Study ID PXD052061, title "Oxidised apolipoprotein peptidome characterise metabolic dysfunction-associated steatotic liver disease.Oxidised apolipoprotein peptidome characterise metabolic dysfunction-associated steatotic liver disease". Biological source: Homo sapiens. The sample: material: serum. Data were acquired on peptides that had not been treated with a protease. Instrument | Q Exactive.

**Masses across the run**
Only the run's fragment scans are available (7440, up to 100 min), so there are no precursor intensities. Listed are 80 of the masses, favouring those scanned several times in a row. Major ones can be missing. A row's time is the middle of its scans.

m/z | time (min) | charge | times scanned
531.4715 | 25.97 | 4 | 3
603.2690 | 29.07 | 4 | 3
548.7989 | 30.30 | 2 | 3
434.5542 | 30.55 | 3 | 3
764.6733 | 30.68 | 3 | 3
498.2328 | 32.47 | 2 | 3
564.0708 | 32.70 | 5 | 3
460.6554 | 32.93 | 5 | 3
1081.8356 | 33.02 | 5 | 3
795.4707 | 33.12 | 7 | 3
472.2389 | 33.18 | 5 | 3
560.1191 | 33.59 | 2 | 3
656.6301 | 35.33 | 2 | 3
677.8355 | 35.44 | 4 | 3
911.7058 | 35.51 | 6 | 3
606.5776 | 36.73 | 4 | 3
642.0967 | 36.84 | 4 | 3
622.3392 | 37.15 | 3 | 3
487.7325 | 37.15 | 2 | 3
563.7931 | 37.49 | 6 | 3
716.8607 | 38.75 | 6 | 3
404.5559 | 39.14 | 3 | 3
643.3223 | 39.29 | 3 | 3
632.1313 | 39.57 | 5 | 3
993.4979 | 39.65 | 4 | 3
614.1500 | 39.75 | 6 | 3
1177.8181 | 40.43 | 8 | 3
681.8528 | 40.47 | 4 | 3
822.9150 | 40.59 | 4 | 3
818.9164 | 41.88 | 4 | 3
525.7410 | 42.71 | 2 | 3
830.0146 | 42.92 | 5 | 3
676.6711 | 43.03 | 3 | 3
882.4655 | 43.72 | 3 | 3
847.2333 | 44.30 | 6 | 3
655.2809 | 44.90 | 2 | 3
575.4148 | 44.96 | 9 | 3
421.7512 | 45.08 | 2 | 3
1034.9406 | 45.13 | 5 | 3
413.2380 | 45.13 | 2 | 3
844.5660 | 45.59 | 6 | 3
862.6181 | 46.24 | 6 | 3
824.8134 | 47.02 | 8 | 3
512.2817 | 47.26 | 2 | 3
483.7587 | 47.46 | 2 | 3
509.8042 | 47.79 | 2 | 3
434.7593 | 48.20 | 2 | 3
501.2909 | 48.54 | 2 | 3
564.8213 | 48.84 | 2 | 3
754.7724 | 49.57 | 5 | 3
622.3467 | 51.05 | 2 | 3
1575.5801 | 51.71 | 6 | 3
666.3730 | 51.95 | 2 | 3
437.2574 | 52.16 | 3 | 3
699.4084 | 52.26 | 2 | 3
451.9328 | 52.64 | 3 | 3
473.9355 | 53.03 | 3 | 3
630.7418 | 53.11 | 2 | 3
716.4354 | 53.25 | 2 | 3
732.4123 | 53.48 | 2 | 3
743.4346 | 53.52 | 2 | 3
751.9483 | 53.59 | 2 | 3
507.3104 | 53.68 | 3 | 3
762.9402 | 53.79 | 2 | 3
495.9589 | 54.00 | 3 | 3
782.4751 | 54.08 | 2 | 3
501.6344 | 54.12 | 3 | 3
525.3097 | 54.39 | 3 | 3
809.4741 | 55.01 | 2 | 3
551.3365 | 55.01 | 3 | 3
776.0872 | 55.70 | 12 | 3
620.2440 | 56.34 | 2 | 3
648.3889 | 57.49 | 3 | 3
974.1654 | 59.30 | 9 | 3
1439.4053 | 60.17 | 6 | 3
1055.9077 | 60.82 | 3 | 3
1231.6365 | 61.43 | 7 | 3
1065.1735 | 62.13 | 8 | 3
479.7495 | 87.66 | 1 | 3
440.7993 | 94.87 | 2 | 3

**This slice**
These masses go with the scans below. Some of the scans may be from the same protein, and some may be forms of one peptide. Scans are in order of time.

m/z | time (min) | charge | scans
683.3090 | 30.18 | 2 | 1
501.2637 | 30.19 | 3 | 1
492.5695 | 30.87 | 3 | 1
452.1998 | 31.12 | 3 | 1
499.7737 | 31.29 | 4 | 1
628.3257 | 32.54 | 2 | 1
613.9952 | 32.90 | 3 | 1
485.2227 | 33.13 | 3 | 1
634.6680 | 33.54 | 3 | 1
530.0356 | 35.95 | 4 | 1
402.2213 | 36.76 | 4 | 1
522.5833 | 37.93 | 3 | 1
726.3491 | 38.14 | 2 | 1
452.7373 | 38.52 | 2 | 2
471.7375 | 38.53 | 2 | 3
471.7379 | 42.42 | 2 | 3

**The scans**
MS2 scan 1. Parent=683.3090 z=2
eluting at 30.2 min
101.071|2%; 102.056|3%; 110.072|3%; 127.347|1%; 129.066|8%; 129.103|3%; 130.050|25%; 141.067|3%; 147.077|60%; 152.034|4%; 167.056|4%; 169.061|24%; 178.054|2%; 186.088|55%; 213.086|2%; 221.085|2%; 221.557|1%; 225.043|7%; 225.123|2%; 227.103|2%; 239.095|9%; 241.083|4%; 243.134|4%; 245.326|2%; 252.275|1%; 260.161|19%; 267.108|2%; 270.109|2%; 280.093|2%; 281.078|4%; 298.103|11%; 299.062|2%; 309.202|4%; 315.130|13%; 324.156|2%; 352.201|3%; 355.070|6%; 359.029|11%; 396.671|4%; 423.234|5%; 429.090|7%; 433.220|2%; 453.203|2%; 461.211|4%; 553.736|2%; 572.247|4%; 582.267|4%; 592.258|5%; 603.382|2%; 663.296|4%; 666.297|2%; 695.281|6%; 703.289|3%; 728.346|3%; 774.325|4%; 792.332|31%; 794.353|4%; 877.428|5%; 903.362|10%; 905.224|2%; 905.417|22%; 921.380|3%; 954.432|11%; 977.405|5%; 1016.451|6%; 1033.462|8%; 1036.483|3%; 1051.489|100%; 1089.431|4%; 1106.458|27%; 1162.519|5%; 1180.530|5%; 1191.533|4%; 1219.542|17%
What it could be:
1) GQEPPEHMAELQ: 99%
Ion assignments: imm(Q) = 101.071, imm(E) = 102.056, imm(H) = 110.072, y(1)-H2O = 129.066, y(1)-NH3 = 130.050, y(1) = 147.077, b(2)-NH3 = 169.061, b(2) = 186.088, int EP = 227.103, y(2)-NH3 = 243.134, y(2) = 260.161, int EH = 267.108, b(3)-NH3 = 298.103, b(3) = 315.130, int EPP = 324.156, int PPEH = 461.211, b(10)++ = 553.736, int PPEHM = 592.258, int PPEHMA = 663.296, int PEHMAE = 695.281, y(6) = 728.346, y(8) = 954.432, y(9) = 1051.489, b(10)-NH3 = 1089.431, b(10) = 1106.458, y(10)-H2O = 1162.519, y(10) = 1180.530, b(11) = 1219.542

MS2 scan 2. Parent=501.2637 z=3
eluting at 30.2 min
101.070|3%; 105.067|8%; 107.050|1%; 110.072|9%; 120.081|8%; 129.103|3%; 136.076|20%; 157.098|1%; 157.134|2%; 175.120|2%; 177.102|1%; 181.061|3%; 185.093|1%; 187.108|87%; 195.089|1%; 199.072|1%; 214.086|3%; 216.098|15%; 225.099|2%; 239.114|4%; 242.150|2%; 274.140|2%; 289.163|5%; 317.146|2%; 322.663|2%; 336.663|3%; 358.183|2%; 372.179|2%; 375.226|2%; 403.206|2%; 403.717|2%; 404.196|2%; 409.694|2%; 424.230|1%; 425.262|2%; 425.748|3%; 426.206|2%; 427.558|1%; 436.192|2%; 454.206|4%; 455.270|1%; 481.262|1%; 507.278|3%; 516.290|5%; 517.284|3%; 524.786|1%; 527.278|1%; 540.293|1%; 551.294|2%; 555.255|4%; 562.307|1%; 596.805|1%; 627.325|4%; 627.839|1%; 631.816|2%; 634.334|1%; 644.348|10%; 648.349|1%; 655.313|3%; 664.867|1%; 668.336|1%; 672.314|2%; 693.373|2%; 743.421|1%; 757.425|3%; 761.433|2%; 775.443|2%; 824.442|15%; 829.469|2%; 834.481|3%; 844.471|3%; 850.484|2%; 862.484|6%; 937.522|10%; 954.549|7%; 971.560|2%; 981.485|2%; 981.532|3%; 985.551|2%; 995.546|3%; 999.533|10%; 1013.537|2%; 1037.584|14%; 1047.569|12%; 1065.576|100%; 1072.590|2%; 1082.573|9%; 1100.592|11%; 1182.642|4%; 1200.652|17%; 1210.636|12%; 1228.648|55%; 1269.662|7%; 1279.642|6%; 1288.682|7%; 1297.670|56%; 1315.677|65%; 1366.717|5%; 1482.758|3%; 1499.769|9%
What it could be:
1) SQTHTIRIQYSPA: 99%
Ion assignments: imm(Q) = 101.070, imm(H) = 110.072, imm(Y) = 136.076, int SP-CO = 157.098, int SP = 185.093, y(2) = 187.108, b(2)-NH3 = 199.072, b(2) = 216.098, int TH = 239.114, int IQ = 242.150, y(3) = 274.140, b(3) = 317.146, b(7)-H2O++ = 403.717, b(4)-H2O = 436.192, b(4) = 454.206, b(5) = 555.255, b(6) = 668.336, b(7) = 824.442, b(8) = 937.522, a(9) = 1037.584, b(9)-H2O = 1047.569, b(9) = 1065.576, a(10) = 1200.652, b(10)-H2O = 1210.636, b(10) = 1228.648, y(11)-NH3 = 1269.662, b(11)-H2O = 1297.670, b(11) = 1315.677

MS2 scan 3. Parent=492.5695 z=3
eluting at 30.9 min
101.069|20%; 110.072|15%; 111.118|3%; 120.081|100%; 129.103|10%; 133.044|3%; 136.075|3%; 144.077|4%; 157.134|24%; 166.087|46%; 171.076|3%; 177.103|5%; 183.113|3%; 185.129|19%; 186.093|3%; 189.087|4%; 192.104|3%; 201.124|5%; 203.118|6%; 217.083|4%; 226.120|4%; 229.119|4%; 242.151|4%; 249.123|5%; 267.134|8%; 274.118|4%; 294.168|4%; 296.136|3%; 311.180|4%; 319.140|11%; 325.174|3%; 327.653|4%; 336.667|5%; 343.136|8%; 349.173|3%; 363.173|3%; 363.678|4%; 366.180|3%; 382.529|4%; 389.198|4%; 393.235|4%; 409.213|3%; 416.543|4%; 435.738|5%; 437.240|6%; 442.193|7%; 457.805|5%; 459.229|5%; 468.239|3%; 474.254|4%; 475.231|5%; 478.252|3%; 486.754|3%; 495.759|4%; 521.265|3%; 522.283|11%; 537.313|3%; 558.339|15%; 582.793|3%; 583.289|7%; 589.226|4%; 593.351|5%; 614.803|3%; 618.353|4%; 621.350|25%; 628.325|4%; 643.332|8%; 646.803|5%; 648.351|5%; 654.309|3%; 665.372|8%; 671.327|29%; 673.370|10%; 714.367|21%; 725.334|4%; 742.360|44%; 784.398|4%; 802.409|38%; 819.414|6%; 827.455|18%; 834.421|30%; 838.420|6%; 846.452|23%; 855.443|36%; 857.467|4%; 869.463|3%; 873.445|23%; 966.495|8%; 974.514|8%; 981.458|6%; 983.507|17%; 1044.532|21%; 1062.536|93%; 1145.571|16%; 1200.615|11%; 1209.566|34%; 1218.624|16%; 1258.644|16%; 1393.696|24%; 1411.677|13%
What it could be:
1) LDHRVPQTDM[+15.9949]TF: 99%
Ion assignments: imm(H) = 110.072, imm(F) = 120.081, y(1) = 166.087, a(2) = 201.124, b(2) = 229.119, y(2)-H2O = 249.123, y(2) = 267.134, b(5)++ = 311.180, b(3) = 366.180, int HRV = 393.235, int PQTD = 442.193, b(8)++ = 474.254, b(4) = 522.283, int PQTDM[+15.9949] = 589.226, a(5) = 593.351, b(5) = 621.350, b(11)-H2O++ = 646.803, b(7) = 846.452, b(9)-H2O = 1044.532, b(9) = 1062.536, b(10)-CH4SO = 1145.571, b(10) = 1209.566

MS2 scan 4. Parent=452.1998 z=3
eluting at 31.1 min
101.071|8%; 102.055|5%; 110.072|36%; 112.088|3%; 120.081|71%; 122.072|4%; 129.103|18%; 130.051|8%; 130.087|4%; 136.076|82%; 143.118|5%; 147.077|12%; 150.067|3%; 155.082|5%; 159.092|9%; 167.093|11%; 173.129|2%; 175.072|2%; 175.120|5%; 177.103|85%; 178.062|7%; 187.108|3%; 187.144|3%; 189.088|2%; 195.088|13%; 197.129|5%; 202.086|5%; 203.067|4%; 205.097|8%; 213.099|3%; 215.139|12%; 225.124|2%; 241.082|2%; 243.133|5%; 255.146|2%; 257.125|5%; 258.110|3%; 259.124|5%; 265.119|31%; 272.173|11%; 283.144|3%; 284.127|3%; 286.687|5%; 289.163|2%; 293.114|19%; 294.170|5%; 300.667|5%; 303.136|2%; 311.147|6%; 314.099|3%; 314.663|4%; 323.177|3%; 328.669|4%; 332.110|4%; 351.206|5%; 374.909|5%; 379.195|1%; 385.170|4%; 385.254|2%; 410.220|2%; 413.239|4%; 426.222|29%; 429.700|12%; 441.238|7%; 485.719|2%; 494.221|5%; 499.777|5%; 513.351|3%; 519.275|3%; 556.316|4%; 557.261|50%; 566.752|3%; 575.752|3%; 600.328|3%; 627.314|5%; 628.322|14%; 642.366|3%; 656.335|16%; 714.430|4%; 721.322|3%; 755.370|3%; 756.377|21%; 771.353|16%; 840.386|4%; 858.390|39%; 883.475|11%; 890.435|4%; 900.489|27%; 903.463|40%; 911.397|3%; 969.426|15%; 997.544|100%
What it could be:
1) GFYESDVMGRGH: 99%
Ion assignments: imm(E) = 102.055, imm(H) = 110.072, imm(R-NH3) = 112.088, imm(F) = 120.081, imm(Y) = 136.076, int SD-CO = 175.072, a(2) = 177.103, y(2)-H2O = 195.088, int SD = 203.067, b(2) = 205.097, y(2) = 213.099, int YE-CO = 265.119, int YE = 293.114, int ESD-H2O = 314.099, y(6)++ = 328.669, int ESD = 332.110, y(4) = 426.222, y(8)++ = 429.700, y(9)++ = 494.221, y(5) = 557.261, y(10)-H2O++ = 566.752, y(10)++ = 575.752, y(6) = 656.335, y(7) = 771.353, y(8)-H2O = 840.386, y(8) = 858.390, y(9)-H2O = 969.426

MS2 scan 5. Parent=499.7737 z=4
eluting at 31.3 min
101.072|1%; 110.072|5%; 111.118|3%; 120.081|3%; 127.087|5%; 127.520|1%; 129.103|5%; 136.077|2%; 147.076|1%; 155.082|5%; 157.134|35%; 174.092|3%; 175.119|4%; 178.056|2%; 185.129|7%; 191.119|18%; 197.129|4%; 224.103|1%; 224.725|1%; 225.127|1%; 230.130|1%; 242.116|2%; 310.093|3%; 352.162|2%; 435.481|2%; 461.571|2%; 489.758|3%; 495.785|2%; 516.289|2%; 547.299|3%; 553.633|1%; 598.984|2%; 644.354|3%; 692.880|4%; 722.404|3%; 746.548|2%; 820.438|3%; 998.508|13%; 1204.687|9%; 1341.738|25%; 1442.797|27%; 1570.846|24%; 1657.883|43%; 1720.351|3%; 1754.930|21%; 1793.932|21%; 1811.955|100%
What it could be:
1) AIGPSQTHTIRIQYSPAR: 99%
Ion assignments: imm(Q) = 101.072, imm(H) = 110.072, int GP-CO = 127.087, imm(Y) = 136.077, int GP = 155.082, a(2) = 157.134, y(1) = 175.119, b(2) = 185.129, int GPS-H2O = 224.103, int GPS = 242.116, y(8)++ = 495.785, y(14)-H2O++ = 820.438, y(10) = 1204.687, y(11) = 1341.738, y(12) = 1442.797, y(13) = 1570.846, y(14) = 1657.883, y(15) = 1754.930, y(16)-H2O = 1793.932, y(16) = 1811.955

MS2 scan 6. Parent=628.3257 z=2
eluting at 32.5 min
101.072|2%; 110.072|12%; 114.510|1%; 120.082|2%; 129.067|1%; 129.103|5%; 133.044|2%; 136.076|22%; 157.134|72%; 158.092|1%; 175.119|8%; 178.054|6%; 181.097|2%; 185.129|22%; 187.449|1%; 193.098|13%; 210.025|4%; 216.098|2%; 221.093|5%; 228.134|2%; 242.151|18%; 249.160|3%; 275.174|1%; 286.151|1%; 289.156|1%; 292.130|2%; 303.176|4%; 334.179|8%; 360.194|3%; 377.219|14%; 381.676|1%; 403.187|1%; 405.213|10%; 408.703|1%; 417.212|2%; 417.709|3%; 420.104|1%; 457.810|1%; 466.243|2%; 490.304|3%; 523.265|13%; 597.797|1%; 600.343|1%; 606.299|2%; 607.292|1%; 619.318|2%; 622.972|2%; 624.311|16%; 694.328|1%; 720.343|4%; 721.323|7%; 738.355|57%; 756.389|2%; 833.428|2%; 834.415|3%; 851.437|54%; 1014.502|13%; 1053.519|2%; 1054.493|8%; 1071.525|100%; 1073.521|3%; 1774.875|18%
What it could be:
1) AIGYLNTGYQR: 99%
Ion assignments: imm(Q) = 101.072, imm(Y) = 136.076, a(2) = 157.134, y(1)-NH3 = 158.092, y(1) = 175.119, b(2) = 185.129, int GY-CO = 193.098, int NT = 216.098, int GY = 221.093, int LN = 228.134, b(3) = 242.151, y(2)-NH3 = 286.151, int YQ = 292.130, y(2) = 303.176, int IGY = 334.179, a(4) = 377.219, b(4) = 405.213, y(7)-NH3++ = 417.709, y(3) = 466.243, y(4) = 523.265, y(5)-H2O = 606.299, parent-H2O++ = 619.318, y(5) = 624.311, y(6)-H2O = 720.343, y(6)-NH3 = 721.323, y(6) = 738.355, y(7)-H2O = 833.428, y(7)-NH3 = 834.415, y(7) = 851.437, y(8) = 1014.502, y(9)-H2O = 1053.519, y(9)-NH3 = 1054.493, y(9) = 1071.525

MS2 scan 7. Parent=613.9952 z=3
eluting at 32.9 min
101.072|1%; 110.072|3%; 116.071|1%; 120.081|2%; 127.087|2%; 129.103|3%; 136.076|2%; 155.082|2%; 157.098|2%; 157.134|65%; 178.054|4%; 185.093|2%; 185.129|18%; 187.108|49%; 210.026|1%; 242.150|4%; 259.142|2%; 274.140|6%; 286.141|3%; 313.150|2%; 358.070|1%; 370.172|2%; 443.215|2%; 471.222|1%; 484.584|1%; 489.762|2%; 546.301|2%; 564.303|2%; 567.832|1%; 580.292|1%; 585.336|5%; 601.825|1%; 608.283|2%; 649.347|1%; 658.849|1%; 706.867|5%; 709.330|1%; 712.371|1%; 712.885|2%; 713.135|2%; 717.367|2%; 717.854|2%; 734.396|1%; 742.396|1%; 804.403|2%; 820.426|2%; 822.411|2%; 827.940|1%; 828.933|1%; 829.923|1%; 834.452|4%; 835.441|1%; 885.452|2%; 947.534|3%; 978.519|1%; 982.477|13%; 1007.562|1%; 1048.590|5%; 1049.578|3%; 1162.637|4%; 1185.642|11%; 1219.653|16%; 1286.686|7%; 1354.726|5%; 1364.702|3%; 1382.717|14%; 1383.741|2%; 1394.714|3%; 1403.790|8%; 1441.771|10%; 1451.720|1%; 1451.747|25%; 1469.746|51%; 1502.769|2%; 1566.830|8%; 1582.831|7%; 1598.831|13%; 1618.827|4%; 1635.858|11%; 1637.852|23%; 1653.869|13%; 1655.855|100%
Compared with scan 5, the neutral mass is about 156.10 Da lighter. The peaks in common include scan 5's b(2). Shifted by that mass: scan 5's y(10) to 1048.590 (y(9) here), y(11) to 1185.642 (y(10) here), y(12) to 1286.686 (y(11) here), y(15) to 1598.831 (y(14) here), y(16) to 1655.855 (y(15) here).
What it could be:
1) AIGPSQTHTIRIQYSPA: 99%
Ion assignments: imm(Q) = 101.072, imm(H) = 110.072, int GP-CO = 127.087, imm(Y) = 136.076, int GP = 155.082, int PS-CO = 157.098, a(2) = 157.134, int PS = 185.093, b(2) = 185.129, y(2) = 187.108, b(3) = 242.150, y(3) = 274.140, int PSQ = 313.150, int GPSQ = 370.172, y(13)-H2O++ = 742.396, y(7) = 834.452, y(8) = 947.534, y(9) = 1048.590, b(11) = 1162.637, y(10) = 1185.642, y(11) = 1286.686, b(13) = 1403.790, b(14) = 1566.830, y(14) = 1598.831, b(15)-H2O = 1635.858, y(15)-H2O = 1637.852, b(15) = 1653.869, y(15) = 1655.855

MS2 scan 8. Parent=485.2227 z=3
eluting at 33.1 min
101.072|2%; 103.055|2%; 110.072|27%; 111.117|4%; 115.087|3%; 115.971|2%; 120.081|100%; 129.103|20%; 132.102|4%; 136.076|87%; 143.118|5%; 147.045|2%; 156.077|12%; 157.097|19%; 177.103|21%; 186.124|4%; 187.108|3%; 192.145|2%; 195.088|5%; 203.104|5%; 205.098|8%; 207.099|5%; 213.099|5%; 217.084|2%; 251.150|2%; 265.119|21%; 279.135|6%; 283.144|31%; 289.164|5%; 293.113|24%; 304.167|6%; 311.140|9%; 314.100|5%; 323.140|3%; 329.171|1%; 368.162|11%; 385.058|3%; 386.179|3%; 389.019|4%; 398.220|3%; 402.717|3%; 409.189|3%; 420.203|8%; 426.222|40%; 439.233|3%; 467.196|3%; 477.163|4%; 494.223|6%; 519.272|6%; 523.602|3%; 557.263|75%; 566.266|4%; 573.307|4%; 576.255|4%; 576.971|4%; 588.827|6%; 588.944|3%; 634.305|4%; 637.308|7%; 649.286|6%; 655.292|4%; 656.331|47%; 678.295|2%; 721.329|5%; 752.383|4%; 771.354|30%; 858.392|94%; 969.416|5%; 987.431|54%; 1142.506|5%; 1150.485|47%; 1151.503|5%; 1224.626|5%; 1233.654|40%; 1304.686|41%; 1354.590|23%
Relative to scan 4, the neutral mass is about 99.07 Da heavier. Shared peaks include that scan's y(2), y(4), y(5), y(6), y(7), y(8) and y(9)++. Shifted by that mass: that scan's b(2) to 304.167 (b(3) here).
What it could be:
1) VGFYESDVMGRGH: 99%
Ion assignments: imm(H) = 110.072, imm(F) = 120.081, a(2) = 129.103, imm(Y) = 136.076, y(1) = 156.077, b(2) = 157.097, y(2)-H2O = 195.088, y(4)-NH3++ = 205.098, y(2) = 213.099, int ES = 217.084, int YE-CO = 265.119, y(5)++ = 279.135, int FY-CO = 283.144, int YE = 293.113, b(3) = 304.167, int FY = 311.140, int GFY = 368.162, y(7)++ = 386.179, y(4) = 426.222, y(9)++ = 494.223, y(5) = 557.263, y(11)++ = 649.286, y(6) = 656.331, y(7) = 771.354, y(8) = 858.392, y(9)-H2O = 969.416, y(9) = 987.431, y(10) = 1150.485, y(12) = 1354.590

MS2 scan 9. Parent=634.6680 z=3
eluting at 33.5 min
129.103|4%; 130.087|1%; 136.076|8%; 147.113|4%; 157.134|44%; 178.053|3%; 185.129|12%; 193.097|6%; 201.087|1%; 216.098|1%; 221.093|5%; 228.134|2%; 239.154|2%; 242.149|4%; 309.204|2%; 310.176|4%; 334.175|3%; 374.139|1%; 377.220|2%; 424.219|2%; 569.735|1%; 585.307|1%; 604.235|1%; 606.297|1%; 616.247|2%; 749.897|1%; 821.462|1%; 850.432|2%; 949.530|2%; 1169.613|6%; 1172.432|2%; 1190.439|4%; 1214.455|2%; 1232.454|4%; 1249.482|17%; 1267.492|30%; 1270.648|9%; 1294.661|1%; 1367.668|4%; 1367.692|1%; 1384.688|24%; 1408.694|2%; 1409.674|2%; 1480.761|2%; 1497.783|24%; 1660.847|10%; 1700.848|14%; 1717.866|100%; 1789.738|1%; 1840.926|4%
Against scan 6, the neutral mass is about 646.35 Da heavier. Recurring here: scan 6's b(2) and b(3). Moved by the same mass: scan 6's y(1) to 821.462 (y(6) here), y(2) to 949.530 (y(7) here), y(4) to 1169.613 (y(9) here), y(5) to 1270.648 (y(10) here), y(6) to 1384.688 (y(11) here).
What it could be:
1) AIGYLNTGYQRQLNYK: 99%
Ion assignments: y(1)-H2O = 129.103, y(1)-NH3 = 130.087, imm(Y) = 136.076, y(1) = 147.113, a(2) = 157.134, b(2) = 185.129, int GY-CO = 193.097, int NT = 216.098, int GY = 221.093, int LN = 228.134, b(3) = 242.149, y(2) = 310.176, int IGY = 334.175, y(3) = 424.219, y(9)++ = 585.307, y(6) = 821.462, y(14)-H2O++ = 850.432, y(7) = 949.530, y(9) = 1169.613, y(10) = 1270.648, y(11)-NH3 = 1367.668, y(11) = 1384.688, y(12)-NH3 = 1480.761, y(12) = 1497.783, y(13) = 1660.847, y(14)-NH3 = 1700.848, y(14) = 1717.866

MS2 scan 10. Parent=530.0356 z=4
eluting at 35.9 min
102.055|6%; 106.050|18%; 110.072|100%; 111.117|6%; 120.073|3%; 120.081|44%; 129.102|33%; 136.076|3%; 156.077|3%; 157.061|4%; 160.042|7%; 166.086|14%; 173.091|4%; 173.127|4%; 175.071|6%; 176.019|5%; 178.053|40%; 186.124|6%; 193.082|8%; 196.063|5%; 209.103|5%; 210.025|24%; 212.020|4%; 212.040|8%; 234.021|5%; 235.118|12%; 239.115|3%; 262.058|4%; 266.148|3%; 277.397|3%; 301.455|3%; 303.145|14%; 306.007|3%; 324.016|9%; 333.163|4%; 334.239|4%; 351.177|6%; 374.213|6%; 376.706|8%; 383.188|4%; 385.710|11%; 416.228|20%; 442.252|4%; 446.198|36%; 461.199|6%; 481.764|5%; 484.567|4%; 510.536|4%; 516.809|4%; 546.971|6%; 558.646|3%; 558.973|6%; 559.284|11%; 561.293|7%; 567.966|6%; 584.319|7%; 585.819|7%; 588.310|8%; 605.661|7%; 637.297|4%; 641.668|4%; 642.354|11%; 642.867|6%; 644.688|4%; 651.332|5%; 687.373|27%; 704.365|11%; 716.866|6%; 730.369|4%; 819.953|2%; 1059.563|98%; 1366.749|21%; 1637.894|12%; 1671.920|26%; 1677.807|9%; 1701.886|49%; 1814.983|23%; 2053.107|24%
What it could be:
1) SSRDLKM[+15.9949]LETVRTPALHF: 99%
Ion assignments: imm(E) = 102.055, imm(H) = 110.072, imm(F) = 120.081, b(2)-H2O = 157.061, y(1) = 166.086, b(2) = 175.071, y(2) = 303.145, y(3) = 416.228, b(4) = 446.198, b(5) = 559.284, b(15)+++ = 567.966, y(5) = 584.319, y(10)++ = 585.819, b(16)+++ = 605.661, y(11)++ = 642.354, b(6) = 687.373, y(12)-CH4SO = 1366.749, b(15)-CH4SO = 1637.894, y(14) = 1671.920, b(15) = 1701.886, b(16) = 1814.983

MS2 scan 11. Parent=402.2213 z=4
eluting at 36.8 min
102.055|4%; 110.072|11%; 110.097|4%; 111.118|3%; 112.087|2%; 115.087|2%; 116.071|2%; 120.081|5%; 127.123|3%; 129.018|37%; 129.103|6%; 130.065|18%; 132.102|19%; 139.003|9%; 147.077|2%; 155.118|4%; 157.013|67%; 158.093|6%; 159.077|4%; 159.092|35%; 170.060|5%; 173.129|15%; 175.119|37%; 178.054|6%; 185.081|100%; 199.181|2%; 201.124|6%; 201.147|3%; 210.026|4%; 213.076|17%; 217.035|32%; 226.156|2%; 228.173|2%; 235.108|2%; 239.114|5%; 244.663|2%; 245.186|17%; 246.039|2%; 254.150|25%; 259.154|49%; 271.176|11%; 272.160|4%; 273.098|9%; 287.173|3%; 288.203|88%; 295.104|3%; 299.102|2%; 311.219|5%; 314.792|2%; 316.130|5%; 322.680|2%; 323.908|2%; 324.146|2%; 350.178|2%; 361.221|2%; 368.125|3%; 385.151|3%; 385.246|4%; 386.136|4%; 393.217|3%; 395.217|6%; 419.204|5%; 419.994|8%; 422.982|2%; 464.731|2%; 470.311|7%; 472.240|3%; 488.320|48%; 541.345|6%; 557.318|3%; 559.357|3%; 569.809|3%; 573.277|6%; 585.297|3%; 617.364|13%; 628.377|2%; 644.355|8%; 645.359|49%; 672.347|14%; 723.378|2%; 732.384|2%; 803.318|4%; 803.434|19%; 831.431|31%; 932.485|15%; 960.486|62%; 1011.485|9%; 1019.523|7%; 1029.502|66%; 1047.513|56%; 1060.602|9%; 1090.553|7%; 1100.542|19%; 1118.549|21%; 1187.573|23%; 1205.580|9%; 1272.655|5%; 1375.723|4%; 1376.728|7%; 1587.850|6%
What it could be:
1) THRIHWESASLLR: 99%
Ion assignments: imm(E) = 102.055, imm(H) = 110.072, imm(R-NH3) = 112.087, y(1)-NH3 = 158.093, int SA = 159.077, imm(W) = 159.092, int SL-CO = 173.129, y(1) = 175.119, int SL = 201.124, y(3)++ = 201.147, b(2) = 239.114, y(4)++ = 244.663, int ASL-H2O = 254.150, y(2)-NH3 = 271.176, int ASL = 272.160, y(2) = 288.203, int WE = 316.130, int HW = 324.146, int ASLL = 385.246, b(3) = 395.217, y(4)-H2O = 470.311, y(4) = 488.320, y(5)-H2O = 541.345, y(5) = 559.357, a(5) = 617.364, y(6)-H2O = 628.377, b(5) = 645.359, parent++ = 803.434, b(6) = 831.431, a(7) = 932.485, b(7) = 960.486, a(8) = 1019.523, b(8)-H2O = 1029.502, b(8) = 1047.513, a(9) = 1090.553, b(9)-H2O = 1100.542, b(9) = 1118.549, b(10)-H2O = 1187.573, b(10) = 1205.580

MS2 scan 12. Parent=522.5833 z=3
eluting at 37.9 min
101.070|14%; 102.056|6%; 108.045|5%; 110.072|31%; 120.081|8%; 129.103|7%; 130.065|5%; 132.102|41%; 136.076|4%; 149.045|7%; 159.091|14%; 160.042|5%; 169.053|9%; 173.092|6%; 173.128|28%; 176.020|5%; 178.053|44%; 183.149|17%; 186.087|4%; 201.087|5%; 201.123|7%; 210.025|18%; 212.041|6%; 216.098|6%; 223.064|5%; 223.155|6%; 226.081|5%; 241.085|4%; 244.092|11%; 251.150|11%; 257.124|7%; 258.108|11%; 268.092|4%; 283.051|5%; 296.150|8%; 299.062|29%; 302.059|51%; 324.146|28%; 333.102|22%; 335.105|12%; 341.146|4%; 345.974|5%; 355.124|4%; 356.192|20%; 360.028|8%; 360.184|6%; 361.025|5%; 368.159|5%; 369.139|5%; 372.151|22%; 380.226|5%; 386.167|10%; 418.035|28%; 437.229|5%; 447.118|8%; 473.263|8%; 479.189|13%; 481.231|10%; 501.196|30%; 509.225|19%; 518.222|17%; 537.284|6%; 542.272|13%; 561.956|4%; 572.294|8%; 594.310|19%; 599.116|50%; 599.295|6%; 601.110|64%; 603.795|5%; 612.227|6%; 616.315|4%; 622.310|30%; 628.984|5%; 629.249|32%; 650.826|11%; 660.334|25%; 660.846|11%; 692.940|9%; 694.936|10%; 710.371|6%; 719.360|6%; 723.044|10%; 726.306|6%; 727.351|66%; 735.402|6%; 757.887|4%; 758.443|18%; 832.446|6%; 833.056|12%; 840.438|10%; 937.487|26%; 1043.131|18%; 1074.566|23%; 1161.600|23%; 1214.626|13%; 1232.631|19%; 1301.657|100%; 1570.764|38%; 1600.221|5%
What it could be:
1) NEQEQPLGQWHLS: 99%
Ion assignments: imm(Q) = 101.070, imm(E) = 102.056, imm(H) = 110.072, imm(W) = 159.091, y(2)-H2O = 201.123, a(2) = 216.098, b(2)-H2O = 226.081, b(2) = 244.092, b(3)-NH3 = 355.124, y(3) = 356.192, int QEQ-H2O = 368.159, b(3) = 372.151, int QEQ = 386.167, int WHL = 437.229, b(4) = 501.196, int GQWH = 509.225, y(4) = 542.272, b(5)-NH3 = 612.227, b(5) = 629.249, int PLGQWH = 719.360, b(6) = 726.306, y(6) = 727.351, y(7) = 840.438, y(8) = 937.487

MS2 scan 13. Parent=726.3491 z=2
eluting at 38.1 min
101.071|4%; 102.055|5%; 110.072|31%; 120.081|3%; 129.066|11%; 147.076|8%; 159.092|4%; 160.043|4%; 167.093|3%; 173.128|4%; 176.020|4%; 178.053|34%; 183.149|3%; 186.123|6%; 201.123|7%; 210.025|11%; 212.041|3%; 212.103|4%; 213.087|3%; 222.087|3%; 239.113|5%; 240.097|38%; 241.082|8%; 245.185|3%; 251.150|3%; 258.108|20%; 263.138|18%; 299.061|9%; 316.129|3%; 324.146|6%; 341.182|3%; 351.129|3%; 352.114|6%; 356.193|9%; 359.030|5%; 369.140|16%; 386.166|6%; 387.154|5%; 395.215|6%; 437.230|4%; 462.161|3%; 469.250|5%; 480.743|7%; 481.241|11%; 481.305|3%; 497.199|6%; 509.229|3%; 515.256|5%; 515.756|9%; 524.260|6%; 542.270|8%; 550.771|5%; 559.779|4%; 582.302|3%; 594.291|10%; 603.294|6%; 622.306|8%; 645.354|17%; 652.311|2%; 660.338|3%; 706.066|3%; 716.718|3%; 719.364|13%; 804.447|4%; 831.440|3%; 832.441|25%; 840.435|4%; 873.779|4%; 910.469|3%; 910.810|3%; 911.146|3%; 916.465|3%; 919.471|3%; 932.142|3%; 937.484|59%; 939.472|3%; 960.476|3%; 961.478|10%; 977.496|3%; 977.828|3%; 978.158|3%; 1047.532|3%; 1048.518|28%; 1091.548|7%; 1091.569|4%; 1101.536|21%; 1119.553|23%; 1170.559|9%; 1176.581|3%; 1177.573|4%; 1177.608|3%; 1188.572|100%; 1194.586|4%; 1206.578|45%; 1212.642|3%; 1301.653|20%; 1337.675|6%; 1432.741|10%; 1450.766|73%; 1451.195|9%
Relative to scan 12, the neutral mass is about 114.04 Da lighter. The peaks in common include that scan's y(3), y(4), y(7) and y(8). Shifted by that mass: that scan's b(3) to 258.108 (b(2) here), b(4) to 387.154 (b(3) here).
What it could be:
1) EQEQPLGQWHLS: 99%
Ion assignments: imm(Q) = 101.071, a(1) = 102.055, imm(H) = 110.072, imm(W) = 159.092, y(2)-H2O = 201.123, b(2)-H2O = 240.097, b(2)-NH3 = 241.082, b(2) = 258.108, y(3) = 356.193, b(3)-H2O = 369.140, int QEQ = 386.166, b(3) = 387.154, int WHL = 437.230, y(8)++ = 469.250, b(4)-H2O = 497.199, y(4)-H2O = 524.260, y(4) = 542.270, int PLGQW = 582.302, y(5)-H2O = 652.311, int PLGQWH = 719.364, y(7) = 840.435, y(8)-H2O = 919.471, y(8) = 937.484, y(9)-H2O = 1047.532, y(9)-NH3 = 1048.518, y(10)-H2O = 1176.581, y(10)-NH3 = 1177.573, y(10) = 1194.586

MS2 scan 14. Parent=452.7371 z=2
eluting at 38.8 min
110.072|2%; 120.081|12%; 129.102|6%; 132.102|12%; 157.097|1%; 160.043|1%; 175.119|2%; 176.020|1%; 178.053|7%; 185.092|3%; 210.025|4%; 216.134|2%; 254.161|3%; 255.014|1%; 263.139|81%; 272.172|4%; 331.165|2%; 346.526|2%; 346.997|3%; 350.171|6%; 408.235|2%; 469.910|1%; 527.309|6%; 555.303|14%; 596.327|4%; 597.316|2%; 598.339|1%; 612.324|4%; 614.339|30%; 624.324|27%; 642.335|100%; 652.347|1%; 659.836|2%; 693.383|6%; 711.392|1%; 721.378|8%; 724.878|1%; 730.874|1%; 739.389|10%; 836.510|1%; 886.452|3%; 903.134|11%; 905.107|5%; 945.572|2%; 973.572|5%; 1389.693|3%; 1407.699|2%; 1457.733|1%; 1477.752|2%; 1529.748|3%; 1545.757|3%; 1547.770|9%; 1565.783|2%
What it could be:
1) RPPGFSPF: 90%
Ion assignments: imm(F) = 120.081, int SP-CO = 157.097, int SP = 185.092, b(2) = 254.161, y(2) = 263.139, y(3) = 350.171, b(4) = 408.235, a(5) = 527.309, b(5) = 555.303, a(6) = 614.339, b(6)-H2O = 624.324, b(6) = 642.335, a(7) = 711.392, b(7)-H2O = 721.378, b(7) = 739.389

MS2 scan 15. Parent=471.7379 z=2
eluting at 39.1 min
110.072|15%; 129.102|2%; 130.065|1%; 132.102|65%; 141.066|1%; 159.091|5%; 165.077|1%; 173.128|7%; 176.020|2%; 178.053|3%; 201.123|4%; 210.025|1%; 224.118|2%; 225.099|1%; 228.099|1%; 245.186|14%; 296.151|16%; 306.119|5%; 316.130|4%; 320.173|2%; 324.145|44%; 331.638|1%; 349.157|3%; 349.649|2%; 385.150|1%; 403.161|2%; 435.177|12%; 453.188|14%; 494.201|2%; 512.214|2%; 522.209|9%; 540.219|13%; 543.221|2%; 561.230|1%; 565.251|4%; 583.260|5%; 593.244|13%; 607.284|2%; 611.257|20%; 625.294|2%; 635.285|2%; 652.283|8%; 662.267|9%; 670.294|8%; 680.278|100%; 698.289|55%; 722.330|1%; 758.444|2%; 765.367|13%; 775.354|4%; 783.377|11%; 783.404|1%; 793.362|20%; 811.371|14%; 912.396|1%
What it could be:
1) HWESASLL: 95%
Ion assignments: imm(H) = 110.072, y(1) = 132.102, imm(W) = 159.091, int SL-CO = 173.128, int SL = 201.123, y(2) = 245.186, a(2) = 296.151, int WE = 316.130, b(2) = 324.145, b(6)++ = 349.649, int WES-H2O = 385.150, int WES = 403.161, b(3)-H2O = 435.177, b(3) = 453.188, b(4)-H2O = 522.209, b(4) = 540.219, a(5) = 583.260, b(5)-H2O = 593.244, b(5) = 611.257, a(6) = 670.294, b(6)-H2O = 680.278, b(6) = 698.289, a(7) = 783.377, b(7)-H2O = 793.362, b(7) = 811.371

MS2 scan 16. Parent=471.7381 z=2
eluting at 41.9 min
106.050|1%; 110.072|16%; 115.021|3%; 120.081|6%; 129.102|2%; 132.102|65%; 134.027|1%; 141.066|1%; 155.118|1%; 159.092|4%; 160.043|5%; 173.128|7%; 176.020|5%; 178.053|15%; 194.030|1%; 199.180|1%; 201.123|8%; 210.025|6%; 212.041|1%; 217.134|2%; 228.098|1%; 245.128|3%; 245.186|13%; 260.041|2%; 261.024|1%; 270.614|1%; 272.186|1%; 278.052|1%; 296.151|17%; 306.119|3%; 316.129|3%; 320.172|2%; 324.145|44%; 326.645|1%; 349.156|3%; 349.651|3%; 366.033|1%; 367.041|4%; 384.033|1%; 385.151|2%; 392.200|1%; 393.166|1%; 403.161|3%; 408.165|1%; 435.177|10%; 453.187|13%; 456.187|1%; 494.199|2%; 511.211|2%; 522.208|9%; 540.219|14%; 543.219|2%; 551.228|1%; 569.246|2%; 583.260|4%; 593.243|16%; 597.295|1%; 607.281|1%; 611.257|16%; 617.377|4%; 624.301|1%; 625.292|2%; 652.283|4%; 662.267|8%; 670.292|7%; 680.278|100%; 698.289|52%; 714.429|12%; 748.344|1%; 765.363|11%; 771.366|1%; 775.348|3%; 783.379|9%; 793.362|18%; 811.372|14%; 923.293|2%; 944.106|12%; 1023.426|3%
Same precursor as scan 15, but 3 min later. Recurring here: scan 15's b(3), b(4), b(5), b(6), b(6)++, b(7), y(1) and y(2).
What it could be:
1) HWESASLL: 90%
Ion assignments: imm(H) = 110.072, y(1) = 132.102, imm(W) = 159.092, int SL-CO = 173.128, int SL = 201.123, y(2) = 245.186, b(4)++ = 270.614, a(2) = 296.151, int WE = 316.129, b(2) = 324.145, b(6)++ = 349.651, int WES-H2O = 385.151, int WES = 403.161, b(3)-H2O = 435.177, b(3) = 453.187, b(4)-H2O = 522.208, b(4) = 540.219, a(5) = 583.260, b(5)-H2O = 593.243, b(5) = 611.257, a(6) = 670.292, b(6)-H2O = 680.278, b(6) = 698.289, a(7) = 783.379, b(7)-H2O = 793.362, b(7) = 811.372

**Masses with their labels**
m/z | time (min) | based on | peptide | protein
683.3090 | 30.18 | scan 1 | GQEPPEHMAELQ | QSOX1
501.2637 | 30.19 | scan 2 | SQTHTIRIQYSPA | PRG4
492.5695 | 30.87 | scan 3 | LDHRVPQTDM[+15.9949]TF | APOB
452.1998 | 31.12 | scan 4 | GFYESDVMGRGH | A2M
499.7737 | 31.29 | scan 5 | AIGPSQTHTIRIQYSPAR | PRG4
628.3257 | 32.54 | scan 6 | AIGYLNTGYQR | A2M
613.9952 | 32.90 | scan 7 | AIGPSQTHTIRIQYSPA | PRG4
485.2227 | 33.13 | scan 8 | VGFYESDVMGRGH | A2M
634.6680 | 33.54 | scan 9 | AIGYLNTGYQRQLNYK | A2M
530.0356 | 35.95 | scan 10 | SSRDLKM[+15.9949]LETVRTPALHF | APOB
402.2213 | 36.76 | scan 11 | THRIHWESASLLR | C3
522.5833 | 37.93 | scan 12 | NEQEQPLGQWHLS | QSOX1
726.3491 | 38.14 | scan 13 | EQEQPLGQWHLS | QSOX1
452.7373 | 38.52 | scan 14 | RPPGFSPF | KNG1
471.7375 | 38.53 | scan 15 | HWESASLL | C3
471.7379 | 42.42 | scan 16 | HWESASLL | C3

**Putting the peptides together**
- Scans 1, 12 and 13: 3 peptides of Sulfhydryl oxidase 1 (QSOX1, O00391). These scans cover residues 618-629 and 631-643 of its 747 residues.
- Scans 2, 5 and 7: 3 peptides of Proteoglycan 4 (PRG4, Q92954). These scans cover residues 1307-1324 of its 1404 residues.
- Scans 3 and 10: 2 peptides of Apolipoprotein B-100 (APOB, P04114). These scans cover residues 1212-1223 and 1306-1323 of its 4563 residues.
- Scans 4, 6, 8 and 9: 4 peptides of Alpha-2-macroglobulin (A2M, P01023). These scans cover residues 705-717 and 1004-1019 of its 1474 residues.
- Scans 11, 15 and 16: 2 peptides of Complement C3 (C3, P01024). These scans cover residues 1308-1320 of its 1663 residues.